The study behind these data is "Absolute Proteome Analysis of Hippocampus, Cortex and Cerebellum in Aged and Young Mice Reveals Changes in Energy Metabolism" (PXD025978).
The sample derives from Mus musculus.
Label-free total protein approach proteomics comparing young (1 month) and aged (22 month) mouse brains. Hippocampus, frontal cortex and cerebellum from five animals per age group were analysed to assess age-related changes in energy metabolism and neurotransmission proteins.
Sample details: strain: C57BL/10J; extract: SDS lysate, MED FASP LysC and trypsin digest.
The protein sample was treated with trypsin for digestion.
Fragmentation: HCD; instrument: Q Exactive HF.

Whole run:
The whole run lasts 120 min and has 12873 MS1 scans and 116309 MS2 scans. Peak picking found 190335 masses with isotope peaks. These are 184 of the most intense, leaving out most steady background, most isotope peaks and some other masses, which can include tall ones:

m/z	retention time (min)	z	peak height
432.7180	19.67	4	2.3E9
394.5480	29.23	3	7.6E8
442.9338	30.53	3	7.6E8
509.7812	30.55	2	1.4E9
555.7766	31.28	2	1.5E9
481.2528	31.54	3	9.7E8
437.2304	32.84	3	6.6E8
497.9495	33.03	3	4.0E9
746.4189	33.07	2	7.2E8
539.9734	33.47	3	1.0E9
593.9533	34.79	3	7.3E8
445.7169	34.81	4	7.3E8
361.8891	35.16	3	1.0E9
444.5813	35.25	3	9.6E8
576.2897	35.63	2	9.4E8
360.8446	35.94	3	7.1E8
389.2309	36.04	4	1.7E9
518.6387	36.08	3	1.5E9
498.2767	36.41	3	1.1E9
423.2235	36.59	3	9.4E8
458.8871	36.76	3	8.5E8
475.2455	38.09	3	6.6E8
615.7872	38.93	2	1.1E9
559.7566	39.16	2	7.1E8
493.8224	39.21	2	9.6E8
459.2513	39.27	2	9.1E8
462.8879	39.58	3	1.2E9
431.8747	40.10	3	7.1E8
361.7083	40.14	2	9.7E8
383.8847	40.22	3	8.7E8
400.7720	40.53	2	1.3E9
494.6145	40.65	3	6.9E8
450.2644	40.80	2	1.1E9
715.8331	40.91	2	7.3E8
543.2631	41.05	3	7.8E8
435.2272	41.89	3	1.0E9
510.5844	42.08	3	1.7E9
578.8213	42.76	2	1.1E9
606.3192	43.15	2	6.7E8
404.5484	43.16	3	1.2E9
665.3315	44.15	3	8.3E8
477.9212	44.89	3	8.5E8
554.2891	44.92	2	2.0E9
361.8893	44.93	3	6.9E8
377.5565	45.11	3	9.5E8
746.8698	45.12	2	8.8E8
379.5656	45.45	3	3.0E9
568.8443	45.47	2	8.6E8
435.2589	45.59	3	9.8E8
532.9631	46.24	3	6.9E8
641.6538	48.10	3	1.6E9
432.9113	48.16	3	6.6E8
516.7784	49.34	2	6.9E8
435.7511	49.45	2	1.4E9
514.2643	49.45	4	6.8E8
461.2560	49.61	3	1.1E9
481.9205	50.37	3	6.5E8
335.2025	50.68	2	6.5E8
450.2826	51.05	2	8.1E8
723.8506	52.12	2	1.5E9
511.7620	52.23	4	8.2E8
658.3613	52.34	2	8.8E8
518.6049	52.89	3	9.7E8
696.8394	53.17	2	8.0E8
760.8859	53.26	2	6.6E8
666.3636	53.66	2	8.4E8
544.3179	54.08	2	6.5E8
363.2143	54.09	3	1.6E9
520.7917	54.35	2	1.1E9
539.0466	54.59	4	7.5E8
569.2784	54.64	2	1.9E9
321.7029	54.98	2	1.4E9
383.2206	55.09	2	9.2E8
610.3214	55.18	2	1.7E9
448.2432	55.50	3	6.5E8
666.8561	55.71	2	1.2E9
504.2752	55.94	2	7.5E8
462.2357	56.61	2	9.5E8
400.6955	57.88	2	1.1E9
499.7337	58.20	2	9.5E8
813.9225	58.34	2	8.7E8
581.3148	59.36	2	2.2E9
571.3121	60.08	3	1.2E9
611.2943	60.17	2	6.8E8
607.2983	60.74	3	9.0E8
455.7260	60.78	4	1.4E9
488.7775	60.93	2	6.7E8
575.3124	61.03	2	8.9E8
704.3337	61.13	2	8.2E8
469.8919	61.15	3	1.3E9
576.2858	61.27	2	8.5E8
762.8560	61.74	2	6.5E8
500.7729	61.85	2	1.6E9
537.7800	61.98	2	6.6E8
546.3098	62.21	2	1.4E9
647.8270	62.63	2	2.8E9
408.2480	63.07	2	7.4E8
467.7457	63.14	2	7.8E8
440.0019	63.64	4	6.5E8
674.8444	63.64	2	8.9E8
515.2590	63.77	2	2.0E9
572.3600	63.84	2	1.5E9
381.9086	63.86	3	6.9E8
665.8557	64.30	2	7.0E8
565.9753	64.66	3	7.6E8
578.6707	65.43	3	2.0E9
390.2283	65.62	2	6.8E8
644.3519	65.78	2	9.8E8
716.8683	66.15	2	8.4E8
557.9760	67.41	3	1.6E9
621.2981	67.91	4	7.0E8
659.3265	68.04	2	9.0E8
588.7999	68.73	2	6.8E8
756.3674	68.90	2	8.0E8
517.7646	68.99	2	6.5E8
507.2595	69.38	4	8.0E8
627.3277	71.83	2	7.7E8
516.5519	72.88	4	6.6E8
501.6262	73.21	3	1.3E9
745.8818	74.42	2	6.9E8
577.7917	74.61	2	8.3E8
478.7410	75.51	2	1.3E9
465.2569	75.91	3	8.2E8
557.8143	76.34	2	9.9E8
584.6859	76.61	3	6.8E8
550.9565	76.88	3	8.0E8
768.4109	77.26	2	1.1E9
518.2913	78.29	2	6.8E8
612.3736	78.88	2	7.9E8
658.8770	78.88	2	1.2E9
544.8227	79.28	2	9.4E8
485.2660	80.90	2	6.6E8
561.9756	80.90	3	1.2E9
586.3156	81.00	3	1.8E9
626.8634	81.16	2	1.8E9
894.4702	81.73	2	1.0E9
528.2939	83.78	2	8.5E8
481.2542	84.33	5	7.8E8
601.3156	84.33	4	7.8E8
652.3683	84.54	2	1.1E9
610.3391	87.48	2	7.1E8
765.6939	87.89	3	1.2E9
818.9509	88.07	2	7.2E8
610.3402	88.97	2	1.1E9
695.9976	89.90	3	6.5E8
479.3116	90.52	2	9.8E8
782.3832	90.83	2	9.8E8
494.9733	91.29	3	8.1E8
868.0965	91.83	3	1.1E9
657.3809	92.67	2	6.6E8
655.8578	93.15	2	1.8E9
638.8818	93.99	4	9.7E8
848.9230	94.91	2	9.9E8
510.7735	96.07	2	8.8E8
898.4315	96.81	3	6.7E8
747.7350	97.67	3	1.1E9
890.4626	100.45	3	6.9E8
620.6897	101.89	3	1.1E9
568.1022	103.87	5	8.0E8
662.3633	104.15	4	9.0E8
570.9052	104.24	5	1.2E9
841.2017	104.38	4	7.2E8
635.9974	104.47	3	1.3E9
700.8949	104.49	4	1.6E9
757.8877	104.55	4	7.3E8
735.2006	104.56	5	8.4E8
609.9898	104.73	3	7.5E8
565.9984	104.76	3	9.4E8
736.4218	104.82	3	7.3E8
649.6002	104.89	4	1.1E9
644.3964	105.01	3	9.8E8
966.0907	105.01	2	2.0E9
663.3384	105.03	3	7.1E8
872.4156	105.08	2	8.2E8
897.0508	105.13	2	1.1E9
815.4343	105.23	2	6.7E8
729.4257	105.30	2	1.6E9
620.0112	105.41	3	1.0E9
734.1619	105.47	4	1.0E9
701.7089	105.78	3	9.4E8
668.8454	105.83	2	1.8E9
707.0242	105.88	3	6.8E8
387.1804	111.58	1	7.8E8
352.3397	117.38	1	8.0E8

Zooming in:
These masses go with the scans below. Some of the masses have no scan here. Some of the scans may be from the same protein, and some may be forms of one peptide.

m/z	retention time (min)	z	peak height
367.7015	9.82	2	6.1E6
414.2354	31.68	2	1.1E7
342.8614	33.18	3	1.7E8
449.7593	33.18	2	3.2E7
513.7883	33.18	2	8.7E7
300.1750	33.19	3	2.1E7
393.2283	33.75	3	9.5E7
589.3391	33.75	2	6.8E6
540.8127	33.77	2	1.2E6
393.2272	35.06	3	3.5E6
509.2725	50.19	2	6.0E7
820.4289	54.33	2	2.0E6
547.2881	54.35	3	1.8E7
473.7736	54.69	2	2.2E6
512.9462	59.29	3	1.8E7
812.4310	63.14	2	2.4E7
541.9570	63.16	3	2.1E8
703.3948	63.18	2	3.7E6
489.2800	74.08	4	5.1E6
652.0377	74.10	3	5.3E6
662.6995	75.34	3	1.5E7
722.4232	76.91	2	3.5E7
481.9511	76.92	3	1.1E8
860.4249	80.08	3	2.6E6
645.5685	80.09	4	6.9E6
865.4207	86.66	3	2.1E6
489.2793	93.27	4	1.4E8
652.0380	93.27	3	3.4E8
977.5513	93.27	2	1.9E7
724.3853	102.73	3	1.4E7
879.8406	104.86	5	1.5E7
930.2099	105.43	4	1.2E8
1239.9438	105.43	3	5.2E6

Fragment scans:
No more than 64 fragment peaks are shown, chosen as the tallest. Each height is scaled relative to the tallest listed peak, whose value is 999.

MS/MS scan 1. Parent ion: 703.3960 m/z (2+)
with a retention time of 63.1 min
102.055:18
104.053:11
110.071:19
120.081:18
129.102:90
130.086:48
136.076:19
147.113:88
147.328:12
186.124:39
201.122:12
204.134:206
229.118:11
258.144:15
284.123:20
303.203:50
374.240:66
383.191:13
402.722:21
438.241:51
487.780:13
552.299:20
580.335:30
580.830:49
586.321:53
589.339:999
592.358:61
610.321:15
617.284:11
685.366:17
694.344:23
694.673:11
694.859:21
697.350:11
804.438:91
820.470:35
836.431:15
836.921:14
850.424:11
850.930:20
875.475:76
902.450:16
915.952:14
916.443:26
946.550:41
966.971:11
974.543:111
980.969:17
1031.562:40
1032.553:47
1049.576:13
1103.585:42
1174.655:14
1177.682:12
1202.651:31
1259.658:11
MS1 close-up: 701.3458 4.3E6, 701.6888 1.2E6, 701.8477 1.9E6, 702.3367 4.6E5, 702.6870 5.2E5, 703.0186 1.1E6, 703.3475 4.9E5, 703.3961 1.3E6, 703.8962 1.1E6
First choice: IDPPRAAVPDAVGK
Probability correct: 0.90
Fragment matches: 129.102 (y1-H2O) | 130.086 (y1-NH3) | 147.113 (y1) | 186.124 (y2-H2O) | 201.122 (a2) | 204.134 (y2) | 229.118 (b2) | 284.123 (internal PDA) | 303.203 (y3) | 374.240 (y4) | 383.191 (internal AVPD) | 552.299 (b11^2+) | 580.335 (y12-H2O^2+) | 580.830 (y12-NH3^2+) | 586.321 (y6) | 589.339 (y12^2+) | 592.358 (internal PPRAAV) | 820.470 (b8) | 1032.553 (b10) | 1103.585 (b11) | 1174.655 (a12) | 1202.651 (b12)

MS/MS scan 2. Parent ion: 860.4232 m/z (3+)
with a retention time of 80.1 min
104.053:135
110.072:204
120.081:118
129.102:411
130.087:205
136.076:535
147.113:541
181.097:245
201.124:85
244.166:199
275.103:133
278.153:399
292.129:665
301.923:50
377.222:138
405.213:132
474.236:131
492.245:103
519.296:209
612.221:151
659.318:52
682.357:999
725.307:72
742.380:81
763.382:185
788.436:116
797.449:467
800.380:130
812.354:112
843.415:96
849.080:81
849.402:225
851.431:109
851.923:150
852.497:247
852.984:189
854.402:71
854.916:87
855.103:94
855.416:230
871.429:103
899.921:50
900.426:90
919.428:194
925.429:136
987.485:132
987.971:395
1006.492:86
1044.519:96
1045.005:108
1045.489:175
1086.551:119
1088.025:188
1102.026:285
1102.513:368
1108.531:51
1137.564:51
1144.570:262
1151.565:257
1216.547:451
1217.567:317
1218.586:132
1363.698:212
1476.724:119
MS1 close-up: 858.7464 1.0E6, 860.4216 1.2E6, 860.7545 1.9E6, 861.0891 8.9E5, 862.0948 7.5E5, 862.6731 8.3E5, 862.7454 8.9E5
First choice: YQLSIHETEDPNDN(+0.98)RYLLVMK
Probability correct: 0.85
Other candidates: YQLSIHETEDPN(+0.98)DNRYLLVMK (0.05)
Fragment matches, assuming the first: 104.053 (imm M) | 110.072 (imm H) | 129.102 (y1-H2O) | 130.087 (y1-NH3) | 136.076 (imm Y) | 147.113 (y1) | 201.124 (internal LS) | 275.103 (b2-NH3) | 278.153 (y2) | 292.129 (b2) | 377.222 (y3) | 405.213 (b3) | 474.236 (b4-H2O) | 492.245 (b4) | 519.296 (y8^2+) | 682.357 (y11^2+) | 742.380 (b6) | 763.382 (y19^3+) | 854.402 (precursor-H2O^3+) | 854.916 (y14^2+) | 871.429 (b7) | 919.428 (y15^2+) | 987.971 (y16^2+) | 1044.519 (y17^2+) | 1045.489 (b17^2+) | 1088.025 (y18^2+) | 1102.026 (b18^2+) | 1144.570 (y19^2+) | 1151.565 (b19^2+) | 1216.547 (b10) | 1363.698 (y11)

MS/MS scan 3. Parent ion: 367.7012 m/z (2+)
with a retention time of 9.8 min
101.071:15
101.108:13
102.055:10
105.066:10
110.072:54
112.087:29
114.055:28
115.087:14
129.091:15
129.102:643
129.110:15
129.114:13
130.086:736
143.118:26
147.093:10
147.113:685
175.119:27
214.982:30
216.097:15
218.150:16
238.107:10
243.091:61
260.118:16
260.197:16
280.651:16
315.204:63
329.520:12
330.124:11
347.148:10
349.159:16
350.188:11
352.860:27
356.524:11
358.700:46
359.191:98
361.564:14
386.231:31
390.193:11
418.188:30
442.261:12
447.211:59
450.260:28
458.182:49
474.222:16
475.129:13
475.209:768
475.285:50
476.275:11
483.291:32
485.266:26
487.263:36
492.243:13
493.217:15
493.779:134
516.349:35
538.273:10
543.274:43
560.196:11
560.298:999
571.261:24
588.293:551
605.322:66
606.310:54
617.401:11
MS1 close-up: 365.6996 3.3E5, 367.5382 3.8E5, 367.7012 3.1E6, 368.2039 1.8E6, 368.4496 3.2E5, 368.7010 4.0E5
First choice: CRSAGIK
Probability correct: 0.90
Fragment matches: 101.108 (imm K) | 112.087 (imm R-NH3) | 129.102 (y1-H2O) | 129.114 (imm R) | 130.086 (y1-NH3) | 147.113 (y1) | 216.097 (internal SAG) | 238.107 (b5^2+) | 243.091 (b2-NH3) | 260.118 (b2) | 260.197 (y2) | 330.124 (b3-NH3) | 347.148 (b3) | 358.700 (precursor-H2O^2+) | 359.191 (precursor-NH3^2+) | 390.193 (a4) | 418.188 (b4) | 447.211 (a5) | 458.182 (b5-NH3) | 475.209 (b5) | 475.285 (y5) | 560.298 (a6) | 571.261 (b6-NH3) | 588.293 (b6)

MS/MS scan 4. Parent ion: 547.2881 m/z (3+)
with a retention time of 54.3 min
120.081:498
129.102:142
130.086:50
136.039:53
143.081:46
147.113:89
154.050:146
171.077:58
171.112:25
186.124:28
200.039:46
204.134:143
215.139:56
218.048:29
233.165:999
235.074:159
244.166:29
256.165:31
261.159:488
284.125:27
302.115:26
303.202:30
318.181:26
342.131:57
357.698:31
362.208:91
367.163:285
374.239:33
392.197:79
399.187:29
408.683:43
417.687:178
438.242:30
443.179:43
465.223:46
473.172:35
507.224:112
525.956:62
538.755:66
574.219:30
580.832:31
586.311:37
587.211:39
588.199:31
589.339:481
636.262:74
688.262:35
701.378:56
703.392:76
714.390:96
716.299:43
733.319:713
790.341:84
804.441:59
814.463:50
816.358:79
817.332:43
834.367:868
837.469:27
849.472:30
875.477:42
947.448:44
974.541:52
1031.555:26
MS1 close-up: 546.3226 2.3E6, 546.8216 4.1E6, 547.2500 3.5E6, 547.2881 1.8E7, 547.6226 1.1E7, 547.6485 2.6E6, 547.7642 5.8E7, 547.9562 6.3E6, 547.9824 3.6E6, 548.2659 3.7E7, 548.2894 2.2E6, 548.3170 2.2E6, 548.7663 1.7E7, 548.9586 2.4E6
Relative to scan 1, this peptide measures about 234.07 Da heavier. Recurring here: that scan's y1, y2, y3, y4 and y12^2+.
First choice: SM(+15.99)IDPPRAAVPDAVGK
Probability correct: 0.90
Fragment matches: 129.102 (y1-H2O) | 130.086 (y1-NH3) | 147.113 (y1) | 171.077 (b2-CH4SO) | 186.124 (y2-H2O) | 204.134 (y2) | 235.074 (b2) | 303.202 (y3) | 374.239 (y4) | 399.187 (b4-CH4SO) | 525.956 (precursor-CH4SO^3+) | 589.339 (y12^2+) | 703.392 (y14^2+)

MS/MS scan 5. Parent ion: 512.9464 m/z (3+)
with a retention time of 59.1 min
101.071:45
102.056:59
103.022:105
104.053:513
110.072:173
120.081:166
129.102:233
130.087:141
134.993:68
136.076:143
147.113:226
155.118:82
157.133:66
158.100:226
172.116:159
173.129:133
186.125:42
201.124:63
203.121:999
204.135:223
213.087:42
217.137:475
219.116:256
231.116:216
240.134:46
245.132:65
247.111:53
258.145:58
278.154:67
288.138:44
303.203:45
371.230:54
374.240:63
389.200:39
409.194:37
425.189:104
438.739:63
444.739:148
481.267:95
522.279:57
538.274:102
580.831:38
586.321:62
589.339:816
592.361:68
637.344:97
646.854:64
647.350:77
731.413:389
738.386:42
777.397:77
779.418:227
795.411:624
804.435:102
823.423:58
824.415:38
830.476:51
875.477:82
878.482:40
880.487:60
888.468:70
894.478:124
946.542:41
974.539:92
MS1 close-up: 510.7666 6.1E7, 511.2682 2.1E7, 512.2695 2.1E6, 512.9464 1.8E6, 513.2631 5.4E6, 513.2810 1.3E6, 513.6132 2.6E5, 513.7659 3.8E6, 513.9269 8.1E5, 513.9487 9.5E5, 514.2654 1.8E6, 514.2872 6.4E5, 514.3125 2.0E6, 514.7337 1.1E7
Relative to scan 1, this peptide measures about 131.04 Da heavier. Shared peaks include scan 1's y1, y2, y3, y4, y6 and y12^2+.
First choice: MIDPPRAAVPDAVGK
Probability correct: 0.99
Fragment matches: 104.053 (imm M) | 129.102 (y1-H2O) | 130.087 (y1-NH3) | 147.113 (y1) | 186.125 (y2-H2O) | 204.135 (y2) | 217.137 (a2) | 245.132 (b2) | 303.203 (y3) | 374.240 (y4) | 580.831 (y12-NH3^2+) | 586.321 (y6) | 589.339 (y12^2+) | 592.361 (internal PPRAAV) | 646.854 (y13^2+) | 647.350 (y13^2+ M+1)

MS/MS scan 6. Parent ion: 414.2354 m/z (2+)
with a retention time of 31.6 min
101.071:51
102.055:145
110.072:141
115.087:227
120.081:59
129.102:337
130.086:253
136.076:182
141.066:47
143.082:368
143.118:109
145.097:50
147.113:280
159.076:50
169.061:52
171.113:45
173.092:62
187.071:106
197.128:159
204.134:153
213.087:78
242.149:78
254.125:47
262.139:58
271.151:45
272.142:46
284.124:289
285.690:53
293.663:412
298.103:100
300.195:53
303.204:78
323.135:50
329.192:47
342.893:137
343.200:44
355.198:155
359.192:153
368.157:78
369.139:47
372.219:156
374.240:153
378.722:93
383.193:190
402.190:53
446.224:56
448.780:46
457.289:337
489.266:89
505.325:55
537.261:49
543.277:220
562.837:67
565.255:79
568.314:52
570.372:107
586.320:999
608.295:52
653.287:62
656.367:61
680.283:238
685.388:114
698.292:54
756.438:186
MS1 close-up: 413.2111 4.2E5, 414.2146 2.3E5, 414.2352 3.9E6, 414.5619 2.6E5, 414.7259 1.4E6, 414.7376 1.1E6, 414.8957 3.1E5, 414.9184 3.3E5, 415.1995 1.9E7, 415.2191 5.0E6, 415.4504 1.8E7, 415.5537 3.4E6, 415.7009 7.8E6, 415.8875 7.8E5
Compared with scan 1, this peptide measures about 578.32 Da lighter. Shared peaks include scan 1's y1, y2, y3, y4 and y6. Moved by the same mass: scan 1's b8 to 242.149 (b3 here).
First choice: AAVPDAVGK
Probability correct: 0.99
Fragment matches: 115.087 (a2) | 129.102 (y1-H2O) | 130.086 (y1-NH3) | 143.082 (b2) | 143.118 (internal AV-CO) | 147.113 (y1) | 159.076 (internal DA-CO) | 171.113 (internal AV) | 187.071 (internal DA) | 197.128 (internal VP) | 204.134 (y2) | 213.087 (internal PD) | 242.149 (b3) | 284.124 (internal PDA) | 293.663 (y6^2+) | 303.204 (y3) | 343.200 (y7^2+) | 374.240 (y4) | 383.193 (internal AVPD) | 489.266 (y5) | 568.314 (y6-H2O) | 586.320 (y6) | 685.388 (y7)
Probably mixed in: ATLPSPDK, 2+, precursor 414.73. Ions: 173.092 (b2) | 262.139 (y2) | 359.192 (y3) | 446.224 (y4) | 543.277 (y5) | 656.367 (y6)

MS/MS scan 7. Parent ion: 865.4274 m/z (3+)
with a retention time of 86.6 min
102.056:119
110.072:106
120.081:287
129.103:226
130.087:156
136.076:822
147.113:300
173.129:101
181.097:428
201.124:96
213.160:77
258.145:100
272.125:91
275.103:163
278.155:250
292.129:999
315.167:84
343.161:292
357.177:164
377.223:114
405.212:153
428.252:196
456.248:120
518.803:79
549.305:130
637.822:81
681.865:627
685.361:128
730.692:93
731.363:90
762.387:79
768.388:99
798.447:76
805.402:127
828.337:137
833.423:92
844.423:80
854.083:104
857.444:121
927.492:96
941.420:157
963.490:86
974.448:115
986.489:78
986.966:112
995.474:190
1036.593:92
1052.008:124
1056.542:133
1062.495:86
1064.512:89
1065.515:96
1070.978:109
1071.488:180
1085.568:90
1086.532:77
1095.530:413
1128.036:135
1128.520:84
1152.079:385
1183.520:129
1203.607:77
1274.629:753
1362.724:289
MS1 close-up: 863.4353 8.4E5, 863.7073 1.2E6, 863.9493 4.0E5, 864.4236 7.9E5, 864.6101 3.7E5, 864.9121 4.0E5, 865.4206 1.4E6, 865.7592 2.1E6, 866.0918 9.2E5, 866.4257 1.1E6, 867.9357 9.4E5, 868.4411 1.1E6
First choice: YQLSIH(+15.99)ETEDPNDNRYLLVMK
Probability correct: 0.35
Fragment matches: 102.056 (imm E) | 110.072 (imm H) | 129.103 (y1-H2O) | 130.087 (y1-NH3) | 136.076 (imm Y) | 147.113 (y1) | 173.129 (internal LS-CO) | 201.124 (internal LS) | 213.160 (internal LV) | 275.103 (b2-NH3) | 278.155 (y2) | 292.129 (b2) | 377.223 (y3) | 405.212 (b3) | 518.803 (y8^2+) | 681.865 (y11^2+) | 730.692 (y18^3+) | 768.388 (y19^3+) | 828.337 (b14-NH3^2+) | 986.966 (y16-NH3^2+) | 995.474 (y16^2+) | 1036.593 (y8) | 1052.008 (y17^2+) | 1086.532 (y18-H2O^2+) | 1095.530 (y18^2+) | 1152.079 (y19^2+) | 1362.724 (y11)

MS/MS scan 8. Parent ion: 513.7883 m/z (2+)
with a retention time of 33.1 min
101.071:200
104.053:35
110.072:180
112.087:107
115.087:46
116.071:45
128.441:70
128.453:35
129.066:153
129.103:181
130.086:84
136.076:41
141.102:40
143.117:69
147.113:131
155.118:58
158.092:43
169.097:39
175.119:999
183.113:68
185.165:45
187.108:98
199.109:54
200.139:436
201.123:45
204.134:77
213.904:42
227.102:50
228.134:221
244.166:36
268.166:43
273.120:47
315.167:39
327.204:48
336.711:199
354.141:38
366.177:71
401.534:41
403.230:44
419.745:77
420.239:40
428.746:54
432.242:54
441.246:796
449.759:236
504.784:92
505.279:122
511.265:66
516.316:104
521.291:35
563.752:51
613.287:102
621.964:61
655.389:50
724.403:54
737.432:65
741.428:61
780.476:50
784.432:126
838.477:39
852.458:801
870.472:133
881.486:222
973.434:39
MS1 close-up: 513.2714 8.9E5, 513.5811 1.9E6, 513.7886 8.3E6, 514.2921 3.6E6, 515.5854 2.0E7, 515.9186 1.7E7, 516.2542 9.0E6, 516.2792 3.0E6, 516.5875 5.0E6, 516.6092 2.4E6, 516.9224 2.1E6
First choice: GAPERILDR
Probability correct: 0.99
Fragment matches: 101.071 (a2) | 112.087 (imm R-NH3) | 129.066 (b2) | 141.102 (internal AP-CO) | 158.092 (y1-NH3) | 169.097 (internal AP) | 175.119 (y1) | 199.109 (internal PE-CO) | 227.102 (internal PE) | 273.120 (y2-NH3) | 336.711 (y5^2+) | 403.230 (y3) | 441.246 (y7-NH3^2+) | 449.759 (y7^2+) | 504.784 (precursor-H2O^2+) | 505.279 (precursor-NH3^2+) | 511.265 (b5) | 516.316 (y4) | 655.389 (y5-NH3) | 724.403 (internal PERILD) | 737.432 (b7) | 784.432 (y6-NH3) | 852.458 (b8) | 881.486 (y7-NH3)

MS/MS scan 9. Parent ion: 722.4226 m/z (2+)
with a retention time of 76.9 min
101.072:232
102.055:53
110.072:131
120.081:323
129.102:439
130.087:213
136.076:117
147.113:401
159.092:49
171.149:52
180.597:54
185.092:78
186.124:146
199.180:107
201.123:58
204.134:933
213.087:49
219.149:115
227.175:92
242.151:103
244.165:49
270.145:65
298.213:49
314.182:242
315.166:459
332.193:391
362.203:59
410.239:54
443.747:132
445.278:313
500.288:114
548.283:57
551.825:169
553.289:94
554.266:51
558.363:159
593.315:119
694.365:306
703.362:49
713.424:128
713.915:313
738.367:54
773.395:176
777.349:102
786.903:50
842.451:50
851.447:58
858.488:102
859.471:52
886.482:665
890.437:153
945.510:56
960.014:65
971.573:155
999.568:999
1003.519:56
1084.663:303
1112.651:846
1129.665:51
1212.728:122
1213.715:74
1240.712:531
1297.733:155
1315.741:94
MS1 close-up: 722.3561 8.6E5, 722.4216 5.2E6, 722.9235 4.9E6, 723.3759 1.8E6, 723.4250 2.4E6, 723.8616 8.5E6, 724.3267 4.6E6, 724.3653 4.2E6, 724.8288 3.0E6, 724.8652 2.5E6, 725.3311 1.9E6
First choice: ILDRCATILLQGK
Probability correct: 0.99
Fragment matches: 101.072 (imm Q) | 129.102 (y1-H2O) | 130.087 (y1-NH3) | 147.113 (y1) | 186.124 (y2-H2O) | 199.180 (a2) | 204.134 (y2) | 227.175 (b2) | 242.151 (internal LQ) | 314.182 (y3-H2O) | 315.166 (y3-NH3) | 332.193 (y3) | 443.747 (b8^2+) | 445.278 (y4) | 500.288 (b9^2+) | 551.825 (y10^2+) | 558.363 (y5) | 713.424 (precursor-H2O^2+) | 713.915 (precursor-NH3^2+) | 773.395 (b7) | 858.488 (a8) | 886.482 (b8) | 971.573 (a9) | 999.568 (b9) | 1084.663 (a10) | 1112.651 (b10) | 1240.712 (b11) | 1297.733 (b12)
Probably mixed in: DPNNLLNDWSQK, 2+, precursor 722.35. Ions: 213.087 (b2) | 362.203 (y3) | 548.283 (y4) | 777.349 (y6) | 890.437 (y7) | 1003.519 (y8)

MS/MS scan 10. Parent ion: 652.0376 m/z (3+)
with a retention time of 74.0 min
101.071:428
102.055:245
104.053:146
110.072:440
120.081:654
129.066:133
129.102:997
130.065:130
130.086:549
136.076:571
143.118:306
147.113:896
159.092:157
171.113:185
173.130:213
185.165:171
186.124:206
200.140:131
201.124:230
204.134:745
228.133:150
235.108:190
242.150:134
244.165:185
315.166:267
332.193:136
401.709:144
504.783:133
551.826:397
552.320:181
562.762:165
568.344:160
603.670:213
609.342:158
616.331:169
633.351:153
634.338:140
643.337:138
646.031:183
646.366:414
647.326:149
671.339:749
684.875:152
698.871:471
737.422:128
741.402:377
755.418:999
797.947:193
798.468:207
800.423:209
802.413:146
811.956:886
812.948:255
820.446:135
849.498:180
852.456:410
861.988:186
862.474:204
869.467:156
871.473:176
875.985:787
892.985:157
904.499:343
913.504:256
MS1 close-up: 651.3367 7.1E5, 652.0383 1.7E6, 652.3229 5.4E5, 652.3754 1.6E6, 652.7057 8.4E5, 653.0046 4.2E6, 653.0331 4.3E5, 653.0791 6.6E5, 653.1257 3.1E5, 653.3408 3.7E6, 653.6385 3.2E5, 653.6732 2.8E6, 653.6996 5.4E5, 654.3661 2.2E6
Against scan 9, this peptide measures about 510.26 Da heavier. Shared peaks include that scan's y1, y2, y3 and y10^2+. Shifted by that mass, divided by the ion's charge: scan 9's b8^2+ to 698.871 (b13^2+ here), b9^2+ to 755.418 (b14^2+ here).
First choice: GAPERILDRCATILLQGK
Probability correct: 0.99
Fragment matches: 101.071 (a2) | 102.055 (imm E) | 129.066 (b2) | 129.102 (y1-H2O) | 130.086 (y1-NH3) | 147.113 (y1) | 186.124 (y2-H2O) | 204.134 (y2) | 242.150 (internal LQ) | 315.166 (y3-NH3) | 332.193 (y3) | 504.783 (b9^2+) | 551.826 (y10^2+) | 609.342 (y11^2+) | 646.031 (precursor-H2O^3+) | 646.366 (precursor-H2O^3+ M+1) | 698.871 (b13^2+) | 755.418 (b14^2+) | 811.956 (b15^2+) | 852.456 (b8) | 875.985 (b16^2+) | 904.499 (b17^2+)

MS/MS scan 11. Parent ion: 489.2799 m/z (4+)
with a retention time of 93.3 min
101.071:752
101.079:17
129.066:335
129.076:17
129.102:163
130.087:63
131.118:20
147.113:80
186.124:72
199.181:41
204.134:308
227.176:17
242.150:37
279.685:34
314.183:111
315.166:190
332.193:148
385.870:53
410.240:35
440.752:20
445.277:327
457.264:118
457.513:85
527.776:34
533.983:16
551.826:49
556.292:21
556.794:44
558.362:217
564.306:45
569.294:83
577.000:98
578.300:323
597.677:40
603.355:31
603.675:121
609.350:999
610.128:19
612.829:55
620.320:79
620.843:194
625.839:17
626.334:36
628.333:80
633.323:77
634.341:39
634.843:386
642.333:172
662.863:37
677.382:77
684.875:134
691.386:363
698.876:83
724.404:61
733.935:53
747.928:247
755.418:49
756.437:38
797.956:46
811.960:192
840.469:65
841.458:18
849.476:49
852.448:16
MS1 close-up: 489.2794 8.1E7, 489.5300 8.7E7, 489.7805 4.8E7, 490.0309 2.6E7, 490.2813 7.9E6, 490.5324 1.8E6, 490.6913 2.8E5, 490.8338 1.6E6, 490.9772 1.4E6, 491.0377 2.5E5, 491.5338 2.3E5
Same neutral mass as scan 10, at another charge, but 19 min later. Recurring here: scan 10's b2, b13^2+, b14^2+, b15^2+, y1, y2, y3 and y10^2+.
First choice: GAPERILDRCATILLQGK
Probability correct: 0.99
Fragment matches: 101.071 (a2) | 129.066 (b2) | 129.102 (y1-H2O) | 130.087 (y1-NH3) | 147.113 (y1) | 186.124 (y2-H2O) | 199.181 (internal IL-CO) | 204.134 (y2) | 227.176 (internal IL) | 242.150 (internal LQ) | 279.685 (y5^2+) | 314.183 (y3-H2O) | 315.166 (y3-NH3) | 332.193 (y3) | 445.277 (y4) | 457.264 (y16^4+) | 457.513 (y16^4+ M+1) | 533.983 (y14^3+) | 551.826 (y10^2+) | 556.292 (b10^2+) | 558.362 (y5) | 577.000 (y15^3+) | 609.350 (y16^3+) | 633.323 (b12-H2O^2+) | 642.333 (b12^2+) | 698.876 (b13^2+) | 724.404 (internal PERILD) | 755.418 (b14^2+) | 811.960 (b15^2+)

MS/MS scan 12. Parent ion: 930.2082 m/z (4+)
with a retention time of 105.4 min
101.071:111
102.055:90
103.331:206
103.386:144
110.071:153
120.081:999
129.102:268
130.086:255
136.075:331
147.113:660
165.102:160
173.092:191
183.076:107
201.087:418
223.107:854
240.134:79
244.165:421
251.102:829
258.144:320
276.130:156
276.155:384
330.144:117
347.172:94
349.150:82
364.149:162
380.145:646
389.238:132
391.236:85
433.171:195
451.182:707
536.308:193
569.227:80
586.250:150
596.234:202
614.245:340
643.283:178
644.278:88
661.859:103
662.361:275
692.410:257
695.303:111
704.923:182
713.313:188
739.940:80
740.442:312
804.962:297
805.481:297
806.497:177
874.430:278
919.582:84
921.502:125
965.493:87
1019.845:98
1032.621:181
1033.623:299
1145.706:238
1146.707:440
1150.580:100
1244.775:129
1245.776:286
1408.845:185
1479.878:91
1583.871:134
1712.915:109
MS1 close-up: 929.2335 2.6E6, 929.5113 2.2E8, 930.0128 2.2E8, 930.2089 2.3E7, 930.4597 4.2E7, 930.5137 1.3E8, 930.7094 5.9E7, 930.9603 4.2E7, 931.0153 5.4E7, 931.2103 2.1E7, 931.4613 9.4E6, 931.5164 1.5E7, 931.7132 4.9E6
First choice: EAFQNAYLELGGLGERVLGFCHYYLPEEQFPK
Probability correct: 0.90
Fragment matches: 101.071 (imm Q) | 102.055 (a1) | 110.071 (imm H) | 120.081 (imm F) | 129.102 (y1-H2O) | 130.086 (y1-NH3) | 136.075 (imm Y) | 147.113 (y1) | 173.092 (a2) | 183.076 (b2-H2O) | 201.087 (b2) | 244.165 (y2) | 330.144 (b3-H2O) | 347.172 (internal AFQ) | 349.150 (internal NAY) | 391.236 (y3) | 643.283 (b6-H2O) | 874.430 (y7) | 965.493 (y25^3+) | 1019.845 (y26^3+) | 1150.580 (y9)
Probably mixed in: SYEAYVLNIIRFLEK, 2+, precursor 929.51. Ions: 251.102 (b2) | 276.155 (y2) | 380.145 (b3) | 389.238 (y3) | 451.182 (b4) | 536.308 (y4) | 614.245 (b5) | 692.410 (y5) | 713.313 (b6) | 1032.621 (y8) | 1145.706 (y9) | 1244.775 (y10)

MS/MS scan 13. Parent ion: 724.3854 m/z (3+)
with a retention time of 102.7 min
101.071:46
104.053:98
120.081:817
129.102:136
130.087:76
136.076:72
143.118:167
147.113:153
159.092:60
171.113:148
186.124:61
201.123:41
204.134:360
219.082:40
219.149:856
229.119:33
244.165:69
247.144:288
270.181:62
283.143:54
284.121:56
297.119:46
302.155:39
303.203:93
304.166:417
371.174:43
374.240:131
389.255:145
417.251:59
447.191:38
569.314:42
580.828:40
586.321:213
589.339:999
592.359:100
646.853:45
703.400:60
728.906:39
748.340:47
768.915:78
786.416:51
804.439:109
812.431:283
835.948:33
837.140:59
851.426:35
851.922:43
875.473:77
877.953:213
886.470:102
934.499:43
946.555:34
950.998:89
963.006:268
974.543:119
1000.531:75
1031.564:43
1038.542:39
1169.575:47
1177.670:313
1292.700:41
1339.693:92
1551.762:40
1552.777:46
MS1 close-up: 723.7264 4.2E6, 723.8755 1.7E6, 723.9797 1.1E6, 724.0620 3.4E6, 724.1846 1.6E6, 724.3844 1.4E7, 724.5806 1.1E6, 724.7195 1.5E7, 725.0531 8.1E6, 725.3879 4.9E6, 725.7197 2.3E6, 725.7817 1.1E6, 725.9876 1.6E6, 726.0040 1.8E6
Compared with scan 5, the neutral mass is about 634.32 Da heavier. Shared peaks include that scan's y1, y2, y3, y4, y6, y12^2+ and y13^2+.
First choice: FVGLMSMIDPPRAAVPDAVGK
Probability correct: 0.99
Fragment matches: 104.053 (imm M) | 120.081 (imm F) | 129.102 (y1-H2O) | 130.087 (y1-NH3) | 143.118 (internal GL-CO) | 147.113 (y1) | 171.113 (internal GL) | 186.124 (y2-H2O) | 201.123 (internal ID-CO) | 204.134 (y2) | 219.082 (internal MS) | 219.149 (a2) | 229.119 (internal ID) | 247.144 (b2) | 270.181 (internal VGL) | 302.155 (internal GLM) | 303.203 (y3) | 304.166 (b3) | 374.240 (y4) | 389.255 (a4) | 417.251 (b4) | 447.191 (internal SMID) | 580.828 (y12-NH3^2+) | 586.321 (y6) | 589.339 (y12^2+) | 592.359 (internal PPRAAV) | 646.853 (y13^2+) | 703.400 (y14^2+) | 768.915 (y15^2+) | 812.431 (y16^2+) | 877.953 (y17^2+) | 934.499 (y18^2+) | 963.006 (y19^2+) | 1177.670 (y12) | 1292.700 (y13)

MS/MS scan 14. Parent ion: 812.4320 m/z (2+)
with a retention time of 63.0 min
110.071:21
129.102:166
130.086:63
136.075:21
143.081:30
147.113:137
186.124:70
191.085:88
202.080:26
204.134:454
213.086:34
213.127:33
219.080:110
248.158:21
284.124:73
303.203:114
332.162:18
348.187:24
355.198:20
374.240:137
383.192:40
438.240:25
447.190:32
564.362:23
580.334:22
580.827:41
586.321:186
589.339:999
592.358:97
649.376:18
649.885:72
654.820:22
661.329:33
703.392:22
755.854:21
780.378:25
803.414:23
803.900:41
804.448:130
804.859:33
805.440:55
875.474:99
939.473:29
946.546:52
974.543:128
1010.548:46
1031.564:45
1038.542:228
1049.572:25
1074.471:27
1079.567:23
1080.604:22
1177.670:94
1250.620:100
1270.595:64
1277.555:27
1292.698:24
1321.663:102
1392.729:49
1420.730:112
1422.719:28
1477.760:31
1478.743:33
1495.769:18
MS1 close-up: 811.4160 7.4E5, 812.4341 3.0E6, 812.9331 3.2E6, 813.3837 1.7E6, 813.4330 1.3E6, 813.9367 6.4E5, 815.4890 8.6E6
Compared with scan 4, this peptide measures about 15.99 Da lighter. Shared peaks include that scan's y1, y2, y3, y4, y12^2+ and y14^2+. Moved by the same mass: scan 4's b2 to 219.080.
First choice: SMIDPPRAAVPDAVGK
Probability correct: 0.99
Fragment matches: 129.102 (y1-H2O) | 130.086 (y1-NH3) | 143.081 (internal AA) | 147.113 (y1) | 186.124 (y2-H2O) | 191.085 (a2) | 204.134 (y2) | 213.086 (internal DP) | 219.080 (b2) | 284.124 (internal PDA) | 303.203 (y3) | 332.162 (b3) | 374.240 (y4) | 383.192 (internal AVPD) | 447.190 (b4) | 580.334 (y12-H2O^2+) | 580.827 (y12-NH3^2+) | 586.321 (y6) | 589.339 (y12^2+) | 592.358 (internal PPRAAV) | 661.329 (b13^2+) | 703.392 (y14^2+) | 780.378 (b7-NH3) | 939.473 (b9) | 1010.548 (a10) | 1038.542 (b10) | 1177.670 (y12) | 1250.620 (b12) | 1292.698 (y13) | 1321.663 (b13) | 1392.729 (a14) | 1420.730 (b14) | 1477.760 (b15)

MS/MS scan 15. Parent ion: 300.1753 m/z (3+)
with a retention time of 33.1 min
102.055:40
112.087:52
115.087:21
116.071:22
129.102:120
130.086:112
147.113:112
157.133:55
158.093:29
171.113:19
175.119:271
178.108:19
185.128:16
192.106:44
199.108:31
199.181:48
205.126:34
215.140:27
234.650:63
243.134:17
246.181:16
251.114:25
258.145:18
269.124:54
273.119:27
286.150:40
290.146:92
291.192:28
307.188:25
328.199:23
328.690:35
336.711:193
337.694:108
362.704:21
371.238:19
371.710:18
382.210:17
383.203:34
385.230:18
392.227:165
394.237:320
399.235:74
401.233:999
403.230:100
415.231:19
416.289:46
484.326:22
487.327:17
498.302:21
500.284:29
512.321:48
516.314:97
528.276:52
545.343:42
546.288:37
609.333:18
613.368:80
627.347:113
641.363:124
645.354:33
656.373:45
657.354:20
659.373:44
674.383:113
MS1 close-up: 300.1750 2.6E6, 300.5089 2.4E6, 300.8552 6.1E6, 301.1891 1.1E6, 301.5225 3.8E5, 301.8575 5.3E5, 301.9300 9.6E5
Against scan 8, the neutral mass is about 128.06 Da lighter. The two peak together, so the shorter may have broken off the longer in the ion source. The peaks in common include scan 8's y1, y3, y4 and y5^2+. Shifted by that mass: scan 8's b5 to 383.203 (b3 here).
First choice: PERILDR
Probability correct: 0.99
Fragment matches: 102.055 (imm E) | 112.087 (imm R-NH3) | 158.093 (y1-NH3) | 175.119 (y1) | 192.106 (b3^2+) | 199.108 (a2) | 273.119 (y2-NH3) | 286.150 (internal ER) | 290.146 (y2) | 328.199 (y5-NH3^2+) | 336.711 (y5^2+) | 362.704 (b6^2+) | 383.203 (b3) | 392.227 (y6-H2O^2+) | 399.235 (internal ERI) | 401.233 (y6^2+) | 403.230 (y3) | 498.302 (y4-H2O) | 512.321 (internal ERIL) | 516.314 (y4)

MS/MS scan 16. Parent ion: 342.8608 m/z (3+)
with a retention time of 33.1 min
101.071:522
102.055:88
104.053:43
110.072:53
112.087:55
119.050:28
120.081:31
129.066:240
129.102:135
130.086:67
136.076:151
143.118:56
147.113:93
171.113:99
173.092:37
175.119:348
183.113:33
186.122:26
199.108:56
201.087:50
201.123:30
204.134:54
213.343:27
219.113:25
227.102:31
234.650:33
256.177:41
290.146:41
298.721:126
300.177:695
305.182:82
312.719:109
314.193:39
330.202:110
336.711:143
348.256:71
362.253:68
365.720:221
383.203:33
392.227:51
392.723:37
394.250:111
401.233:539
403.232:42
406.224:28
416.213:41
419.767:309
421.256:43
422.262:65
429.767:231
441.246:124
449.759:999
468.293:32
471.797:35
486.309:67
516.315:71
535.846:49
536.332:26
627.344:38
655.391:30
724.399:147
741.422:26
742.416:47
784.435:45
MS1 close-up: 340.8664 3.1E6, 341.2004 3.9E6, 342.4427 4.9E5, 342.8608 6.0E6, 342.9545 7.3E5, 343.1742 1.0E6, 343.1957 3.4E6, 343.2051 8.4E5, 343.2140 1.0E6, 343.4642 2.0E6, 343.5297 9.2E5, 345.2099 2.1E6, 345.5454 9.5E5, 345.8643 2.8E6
The same neutral mass as scan 8, in a different charge state and at about the same time. Recurring here: scan 8's b2, y1, y3, y4, y5^2+ and y7^2+.
First choice: GAPERILDR
Probability correct: 0.99
Fragment matches: 101.071 (a2) | 102.055 (imm E) | 112.087 (imm R-NH3) | 129.066 (b2) | 175.119 (y1) | 199.108 (internal PE-CO) | 227.102 (internal PE) | 290.146 (y2) | 300.177 (y7^3+) | 336.711 (y5^2+) | 383.203 (internal PER) | 392.227 (y6-H2O^2+) | 392.723 (y6-NH3^2+) | 401.233 (y6^2+) | 403.232 (y3) | 441.246 (y7-NH3^2+) | 449.759 (y7^2+) | 516.315 (y4) | 655.391 (y5-NH3) | 724.399 (internal PERILD) | 784.435 (y6-NH3)

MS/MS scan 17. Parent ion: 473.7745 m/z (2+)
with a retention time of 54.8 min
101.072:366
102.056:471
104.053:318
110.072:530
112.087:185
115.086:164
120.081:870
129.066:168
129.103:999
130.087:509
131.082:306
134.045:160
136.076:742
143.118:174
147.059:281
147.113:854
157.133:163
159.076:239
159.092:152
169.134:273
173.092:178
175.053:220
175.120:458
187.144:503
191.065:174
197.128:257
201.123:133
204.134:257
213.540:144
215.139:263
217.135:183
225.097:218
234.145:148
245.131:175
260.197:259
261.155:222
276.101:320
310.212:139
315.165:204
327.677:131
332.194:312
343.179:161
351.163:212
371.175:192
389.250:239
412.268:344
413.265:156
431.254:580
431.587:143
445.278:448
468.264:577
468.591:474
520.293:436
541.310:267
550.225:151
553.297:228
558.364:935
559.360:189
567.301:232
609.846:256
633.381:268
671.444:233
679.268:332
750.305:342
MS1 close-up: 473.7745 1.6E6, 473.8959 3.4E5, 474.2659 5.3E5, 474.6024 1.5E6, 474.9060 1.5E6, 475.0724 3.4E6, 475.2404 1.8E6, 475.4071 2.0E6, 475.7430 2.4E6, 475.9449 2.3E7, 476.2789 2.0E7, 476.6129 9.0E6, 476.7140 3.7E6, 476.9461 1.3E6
Compared with scan 9, the neutral mass is about 497.30 Da lighter. Recurring here: that scan's y1, y2, y3, y4 and y5. Shifted by that mass: scan 9's b7 to 276.101 (b3 here).
First choice: CATILLQGK
Probability correct: 0.99
Fragment matches: 101.072 (imm Q) | 129.103 (y1-H2O) | 130.087 (y1-NH3) | 147.059 (a2) | 147.113 (y1) | 175.053 (b2) | 204.134 (y2) | 276.101 (b3) | 315.165 (y3-NH3) | 332.194 (y3) | 371.175 (b4-H2O) | 413.265 (y8-H2O^2+) | 445.278 (y4) | 558.364 (y5) | 671.444 (y6)

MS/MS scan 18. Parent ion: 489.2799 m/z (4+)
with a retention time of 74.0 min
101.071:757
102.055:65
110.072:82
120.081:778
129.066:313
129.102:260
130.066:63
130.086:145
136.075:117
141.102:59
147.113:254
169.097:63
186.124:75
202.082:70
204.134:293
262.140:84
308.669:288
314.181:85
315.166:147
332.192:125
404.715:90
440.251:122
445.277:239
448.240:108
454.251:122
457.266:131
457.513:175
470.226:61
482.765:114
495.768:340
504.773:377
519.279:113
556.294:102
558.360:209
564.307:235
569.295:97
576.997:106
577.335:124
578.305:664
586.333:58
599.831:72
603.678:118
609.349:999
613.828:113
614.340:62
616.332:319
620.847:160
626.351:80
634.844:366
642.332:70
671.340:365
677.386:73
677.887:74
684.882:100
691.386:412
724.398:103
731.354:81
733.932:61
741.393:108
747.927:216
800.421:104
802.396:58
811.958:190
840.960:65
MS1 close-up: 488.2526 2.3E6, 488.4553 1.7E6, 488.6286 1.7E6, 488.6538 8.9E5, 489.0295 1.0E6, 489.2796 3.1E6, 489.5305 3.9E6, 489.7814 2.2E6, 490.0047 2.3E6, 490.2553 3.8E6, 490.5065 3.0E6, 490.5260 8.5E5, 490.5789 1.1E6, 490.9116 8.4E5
The same precursor as scan 11, but 19 min earlier. Recurring here: that scan's b12^2+, b15^2+, y1, y2, y3, y4, y5 and y15^3+.
First choice: GAPERILDRCATILLQGK
Probability correct: 0.99
Fragment matches: 101.071 (a2) | 102.055 (imm E) | 129.066 (b2) | 129.102 (y1-H2O) | 130.086 (y1-NH3) | 147.113 (y1) | 186.124 (y2-H2O) | 204.134 (y2) | 314.181 (y3-H2O) | 315.166 (y3-NH3) | 332.192 (y3) | 445.277 (y4) | 556.294 (b10^2+) | 558.360 (y5) | 576.997 (y15^3+) | 577.335 (y15^3+ M+1) | 642.332 (b12^2+) | 724.398 (internal PERILD) | 811.958 (b15^2+)
Probably mixed in: RSRGFGFVTFADPASVDK, 4+, precursor 490.01. Ions: 262.140 (y2) | 448.240 (y4) | 457.266 (b4) | 519.279 (y5) | 616.332 (y6) | 731.354 (y7) | 802.396 (y8)

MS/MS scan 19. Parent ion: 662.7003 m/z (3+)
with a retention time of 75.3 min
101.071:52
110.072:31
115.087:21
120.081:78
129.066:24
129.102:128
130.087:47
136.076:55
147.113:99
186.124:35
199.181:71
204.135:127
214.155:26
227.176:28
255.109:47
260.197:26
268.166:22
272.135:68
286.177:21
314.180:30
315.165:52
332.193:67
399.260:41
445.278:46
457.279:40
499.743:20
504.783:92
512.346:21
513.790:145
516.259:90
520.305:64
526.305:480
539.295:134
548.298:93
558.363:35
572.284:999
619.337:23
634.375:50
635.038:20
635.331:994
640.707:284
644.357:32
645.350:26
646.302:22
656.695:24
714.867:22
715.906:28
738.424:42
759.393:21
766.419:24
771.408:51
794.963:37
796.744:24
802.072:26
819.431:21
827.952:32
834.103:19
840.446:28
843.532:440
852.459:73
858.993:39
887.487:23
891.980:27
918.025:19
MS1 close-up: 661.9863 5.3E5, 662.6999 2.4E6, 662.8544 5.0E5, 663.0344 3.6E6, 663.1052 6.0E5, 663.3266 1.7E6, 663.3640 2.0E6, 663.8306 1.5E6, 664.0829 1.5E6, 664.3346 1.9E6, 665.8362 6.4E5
Relative to scan 10, this peptide measures about 31.99 Da heavier. Recurring here: scan 10's b2, b8, b9^2+, y1, y2 and y3. Moved by the same mass, divided by the ion's charge: that scan's b13^2+ to 714.867, b14^2+ to 771.408, b15^2+ to 827.952, b16^2+ to 891.980.
First choice: GAPERILDRC(+31.99)ATILLQGK
Probability correct: 0.90
Fragment matches: 101.071 (a2) | 129.066 (b2) | 129.102 (y1-H2O) | 130.087 (y1-NH3) | 147.113 (y1) | 186.124 (y2-H2O) | 199.181 (internal IL-CO) | 204.135 (y2) | 227.176 (internal IL) | 268.166 (internal ATI-H2O) | 272.135 (internal DR) | 286.177 (internal ATI) | 315.165 (y3-NH3) | 332.193 (y3) | 399.260 (internal ATIL) | 445.278 (y4) | 504.783 (b9^2+) | 558.363 (y5) | 572.284 (b10^2+) | 656.695 (precursor-H2O^3+) | 714.867 (b13^2+) | 738.424 (y13^2+) | 771.408 (b14^2+) | 827.952 (b15^2+) | 843.532 (y8) | 852.459 (b8) | 891.980 (b16^2+)

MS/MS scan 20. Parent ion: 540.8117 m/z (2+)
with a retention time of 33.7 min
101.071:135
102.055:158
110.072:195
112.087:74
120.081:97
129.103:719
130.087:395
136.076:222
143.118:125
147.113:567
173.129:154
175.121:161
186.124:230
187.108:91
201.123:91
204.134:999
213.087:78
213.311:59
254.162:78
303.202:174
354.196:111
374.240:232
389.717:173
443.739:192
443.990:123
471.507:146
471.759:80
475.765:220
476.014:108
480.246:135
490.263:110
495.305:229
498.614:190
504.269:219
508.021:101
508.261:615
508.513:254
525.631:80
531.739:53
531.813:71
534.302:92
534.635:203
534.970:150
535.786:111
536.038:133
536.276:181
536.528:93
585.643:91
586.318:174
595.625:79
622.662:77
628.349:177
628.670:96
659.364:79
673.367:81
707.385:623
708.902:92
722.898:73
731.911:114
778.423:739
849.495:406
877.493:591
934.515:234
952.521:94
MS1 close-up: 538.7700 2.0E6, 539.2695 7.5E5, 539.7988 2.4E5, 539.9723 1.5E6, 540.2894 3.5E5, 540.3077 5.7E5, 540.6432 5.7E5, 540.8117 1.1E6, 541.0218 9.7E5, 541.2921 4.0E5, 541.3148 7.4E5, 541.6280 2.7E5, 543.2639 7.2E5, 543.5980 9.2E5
Compared with scan 6, this peptide measures about 253.15 Da heavier. The peaks in common include scan 6's y1, y2, y3, y4 and y6. Moved by the same mass: that scan's b3 to 495.305 (b5 here).
First choice: PRAAVPDAVGK
Probability correct: 0.99
Fragment matches: 112.087 (imm R-NH3) | 129.103 (y1-H2O) | 130.087 (y1-NH3) | 147.113 (y1) | 186.124 (y2-H2O) | 187.108 (y2-NH3) | 204.134 (y2) | 213.087 (internal PD) | 254.162 (b2) | 303.202 (y3) | 354.196 (b7^2+) | 374.240 (y4) | 389.717 (b8^2+) | 495.305 (b5) | 531.813 (precursor-H2O^2+) | 586.318 (y6) | 707.385 (b7) | 778.423 (b8) | 849.495 (a9) | 877.493 (b9) | 934.515 (b10)

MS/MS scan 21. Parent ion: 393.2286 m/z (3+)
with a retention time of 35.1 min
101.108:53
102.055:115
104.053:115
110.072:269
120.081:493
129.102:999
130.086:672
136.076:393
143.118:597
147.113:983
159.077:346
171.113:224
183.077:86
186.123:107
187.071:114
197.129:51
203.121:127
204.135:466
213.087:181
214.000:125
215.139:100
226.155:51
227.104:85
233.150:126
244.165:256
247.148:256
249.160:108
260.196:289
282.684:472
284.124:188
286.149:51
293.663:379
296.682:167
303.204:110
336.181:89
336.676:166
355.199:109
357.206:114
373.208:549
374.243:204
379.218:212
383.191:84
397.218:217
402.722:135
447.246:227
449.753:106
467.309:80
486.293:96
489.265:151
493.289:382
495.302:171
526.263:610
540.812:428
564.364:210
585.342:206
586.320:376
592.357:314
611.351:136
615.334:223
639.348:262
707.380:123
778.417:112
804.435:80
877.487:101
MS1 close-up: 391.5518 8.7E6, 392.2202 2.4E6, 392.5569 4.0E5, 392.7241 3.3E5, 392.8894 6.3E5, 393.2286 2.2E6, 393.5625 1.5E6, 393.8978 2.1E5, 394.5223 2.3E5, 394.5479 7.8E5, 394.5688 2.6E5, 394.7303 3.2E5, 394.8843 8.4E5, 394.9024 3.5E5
Against scan 20, the neutral mass is about 97.06 Da heavier. Shared peaks include that scan's y1, y2, y3, y4 and y6. Shifted by that mass, divided by the ion's charge: that scan's b5 to 592.357 (b6 here), b7 to 804.435 (b8 here), b7^2+ to 402.722 (b8^2+ here).
First choice: PPRAAVPDAVGK
Probability correct: 0.99
Fragment matches: 101.108 (imm K) | 129.102 (y1-H2O) | 130.086 (y1-NH3) | 147.113 (y1) | 186.123 (y2-H2O) | 204.135 (y2) | 247.148 (b5^2+) | 284.124 (internal PDA) | 293.663 (y6^2+) | 296.682 (b6^2+) | 303.204 (y3) | 374.243 (y4) | 383.191 (internal AVPD) | 402.722 (b8^2+) | 489.265 (y5) | 493.289 (b5) | 495.302 (internal PRAAV) | 540.812 (y11^2+) | 564.364 (a6) | 586.320 (y6) | 592.357 (b6) | 804.435 (b8)

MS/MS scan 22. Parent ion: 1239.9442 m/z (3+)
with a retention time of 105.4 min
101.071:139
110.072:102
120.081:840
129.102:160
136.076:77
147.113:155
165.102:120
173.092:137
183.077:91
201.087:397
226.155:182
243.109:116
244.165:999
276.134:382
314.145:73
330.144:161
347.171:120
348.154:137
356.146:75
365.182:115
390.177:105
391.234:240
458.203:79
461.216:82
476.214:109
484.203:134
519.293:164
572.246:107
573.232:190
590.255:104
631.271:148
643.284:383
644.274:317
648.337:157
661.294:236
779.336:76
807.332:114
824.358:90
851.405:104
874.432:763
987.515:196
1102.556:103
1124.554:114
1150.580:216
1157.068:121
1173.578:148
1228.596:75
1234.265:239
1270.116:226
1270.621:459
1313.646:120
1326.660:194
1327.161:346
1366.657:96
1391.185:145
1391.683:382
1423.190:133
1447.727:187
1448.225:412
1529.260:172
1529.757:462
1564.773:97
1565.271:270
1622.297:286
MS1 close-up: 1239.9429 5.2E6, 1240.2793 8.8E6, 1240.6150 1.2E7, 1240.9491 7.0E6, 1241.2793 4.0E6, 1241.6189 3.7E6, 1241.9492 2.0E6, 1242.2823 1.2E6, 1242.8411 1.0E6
Same neutral mass as scan 12, at another charge and at about the same time. The peaks in common include that scan's b2, y1, y2, y3, y7 and y9.
First choice: EAFQNAYLELGGLGERVLGFCHYYLPEEQFPK
Probability correct: 0.99
Fragment matches: 101.071 (imm Q) | 110.072 (imm H) | 120.081 (imm F) | 129.102 (y1-H2O) | 136.076 (imm Y) | 147.113 (y1) | 173.092 (a2) | 183.077 (b2-H2O) | 201.087 (b2) | 226.155 (y2-H2O) | 243.109 (internal QN) | 244.165 (y2) | 276.134 (internal FQ) | 314.145 (internal QNA) | 330.144 (b3-H2O) | 347.171 (internal AFQ) | 348.154 (b3) | 356.146 (internal PEE) | 390.177 (internal FQN) | 391.234 (y3) | 458.203 (b4-H2O) | 461.216 (internal AFQN) | 476.214 (b4) | 484.203 (internal PEEQ) | 519.293 (y4) | 572.246 (b5-H2O) | 573.232 (b5-NH3) | 590.255 (b5) | 631.271 (internal PEEQF) | 643.284 (b6-H2O) | 644.274 (b6-NH3) | 648.337 (y5) | 661.294 (b6) | 807.332 (b7-NH3) | 824.358 (b7) | 874.432 (y7) | 987.515 (y8) | 1150.580 (y9) | 1234.265 (precursor-NH3^3+) | 1270.116 (y22^2+) | 1270.621 (y22^2+ M+1) | 1313.646 (y10) | 1326.660 (y23^2+) | 1327.161 (y23^2+ M+1) | 1391.185 (y24^2+) | 1391.683 (y24^2+ M+1) | 1447.727 (y25^2+) | 1448.225 (y25^2+ M+1) | 1529.260 (y26^2+) | 1529.757 (y26^2+ M+1) | 1564.773 (y27^2+) | 1565.271 (y27^2+ M+1)

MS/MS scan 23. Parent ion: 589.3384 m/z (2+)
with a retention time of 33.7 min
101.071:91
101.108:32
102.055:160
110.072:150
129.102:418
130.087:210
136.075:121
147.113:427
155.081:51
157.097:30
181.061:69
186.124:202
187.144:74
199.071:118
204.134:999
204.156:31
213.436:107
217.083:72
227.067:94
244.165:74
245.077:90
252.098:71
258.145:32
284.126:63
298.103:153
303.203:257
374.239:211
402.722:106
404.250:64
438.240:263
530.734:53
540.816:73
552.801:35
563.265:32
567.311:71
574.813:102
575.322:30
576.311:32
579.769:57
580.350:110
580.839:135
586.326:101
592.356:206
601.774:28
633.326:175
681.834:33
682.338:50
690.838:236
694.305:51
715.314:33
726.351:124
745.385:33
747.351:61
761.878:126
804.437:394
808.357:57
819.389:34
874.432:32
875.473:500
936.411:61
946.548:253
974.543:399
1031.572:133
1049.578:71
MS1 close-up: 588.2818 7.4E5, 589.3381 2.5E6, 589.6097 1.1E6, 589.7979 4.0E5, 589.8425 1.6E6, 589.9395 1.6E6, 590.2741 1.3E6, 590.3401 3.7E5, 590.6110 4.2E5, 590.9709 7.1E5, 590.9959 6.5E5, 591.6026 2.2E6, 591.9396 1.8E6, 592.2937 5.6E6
Same neutral mass as scan 21, in a different charge state. The peaks in common include that scan's b8, b8^2+, y1, y2, y3, y4, y6 and y11^2+.
First choice: PPRAAVPDAVGK
Probability correct: 0.99
Fragment matches: 101.108 (imm K) | 129.102 (y1-H2O) | 130.087 (y1-NH3) | 147.113 (y1) | 157.097 (internal VG) | 186.124 (y2-H2O) | 204.134 (y2) | 284.126 (internal PDA) | 303.203 (y3) | 374.239 (y4) | 402.722 (b8^2+) | 438.240 (b9^2+) | 540.816 (y11^2+) | 586.326 (y6) | 592.356 (b6) | 804.437 (b8) | 875.473 (b9) | 946.548 (a10) | 974.543 (b10) | 1031.572 (b11)

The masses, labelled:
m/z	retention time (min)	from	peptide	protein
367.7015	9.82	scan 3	CRSAGIK	Atp1a3 (or a close relative)
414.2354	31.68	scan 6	AAVPDAVGK	Atp1a3 (or a close relative)
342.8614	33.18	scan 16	GAPERILDR	Atp1a3 (or a close relative)
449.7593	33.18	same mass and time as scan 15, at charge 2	PERILDR	Atp1a3 (or a close relative)
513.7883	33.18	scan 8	GAPERILDR	Atp1a3 (or a close relative)
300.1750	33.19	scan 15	PERILDR	Atp1a3 (or a close relative)
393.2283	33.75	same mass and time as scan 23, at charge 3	PPRAAVPDAVGK	Atp1a3 (or a close relative)
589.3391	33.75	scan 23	PPRAAVPDAVGK	Atp1a3 (or a close relative)
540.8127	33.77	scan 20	PRAAVPDAVGK	Atp1a3 (or a close relative)
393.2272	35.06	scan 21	PPRAAVPDAVGK	Atp1a3 (or a close relative)
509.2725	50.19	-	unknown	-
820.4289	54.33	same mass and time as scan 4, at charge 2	SM(+15.99)IDPPRAAVPDAVGK	Atp1a3 (or a close relative)
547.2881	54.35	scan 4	SM(+15.99)IDPPRAAVPDAVGK	Atp1a3 (or a close relative)
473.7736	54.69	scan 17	CATILLQGK	Atp1a3
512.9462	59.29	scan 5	MIDPPRAAVPDAVGK	Atp1a3 (or a close relative)
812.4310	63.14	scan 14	SMIDPPRAAVPDAVGK	Atp1a3 (or a close relative)
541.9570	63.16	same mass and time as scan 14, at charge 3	SMIDPPRAAVPDAVGK	Atp1a3 (or a close relative)
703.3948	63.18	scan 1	IDPPRAAVPDAVGK	Atp1a3 (or a close relative)
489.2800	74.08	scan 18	GAPERILDRCATILLQGK	Atp1a3
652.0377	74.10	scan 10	GAPERILDRCATILLQGK	Atp1a3
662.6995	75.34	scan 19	GAPERILDRC(+31.99)ATILLQGK	Atp1a3
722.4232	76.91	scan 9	ILDRCATILLQGK	Atp1a3
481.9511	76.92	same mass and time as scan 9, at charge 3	ILDRCATILLQGK	Atp1a3
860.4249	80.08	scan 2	YQLSIHETEDPNDN(+0.98)RYLLVMK (site uncertain)	Atp1a3
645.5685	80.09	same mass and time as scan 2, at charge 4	YQLSIHETEDPNDN(+0.98)RYLLVMK (site uncertain)	Atp1a3
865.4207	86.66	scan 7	YQLSIH(+15.99)ETEDPNDNRYLLVMK (only a guess)	Atp1a3, if the peptide is right
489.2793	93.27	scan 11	GAPERILDRCATILLQGK	Atp1a3
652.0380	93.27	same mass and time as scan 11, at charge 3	GAPERILDRCATILLQGK	Atp1a3
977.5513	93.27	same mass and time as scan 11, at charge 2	GAPERILDRCATILLQGK	Atp1a3
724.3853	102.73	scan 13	FVGLMSMIDPPRAAVPDAVGK	Atp1a3 (or a close relative)
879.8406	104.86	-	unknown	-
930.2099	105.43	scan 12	EAFQNAYLELGGLGERVLGFCHYYLPEEQFPK	Atp1a3
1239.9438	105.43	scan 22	EAFQNAYLELGGLGERVLGFCHYYLPEEQFPK	Atp1a3

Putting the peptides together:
- Scans 1, 2, 3, 4, 5, 6, 8, 9, 10, 11, 12, 13, 14, 15, 16, 17, 18, 19, 20, 21, 22 and 23: 15 peptides of Sodium/potassium-transporting ATPase subunit alpha-3 (Atp1a3, Q6PIC6). These scans cover residues 478-516, 526-557 and 575-602 of its 1013 residues. 10 of the peptides could also come from a close relative. Scan 7 may belong here too.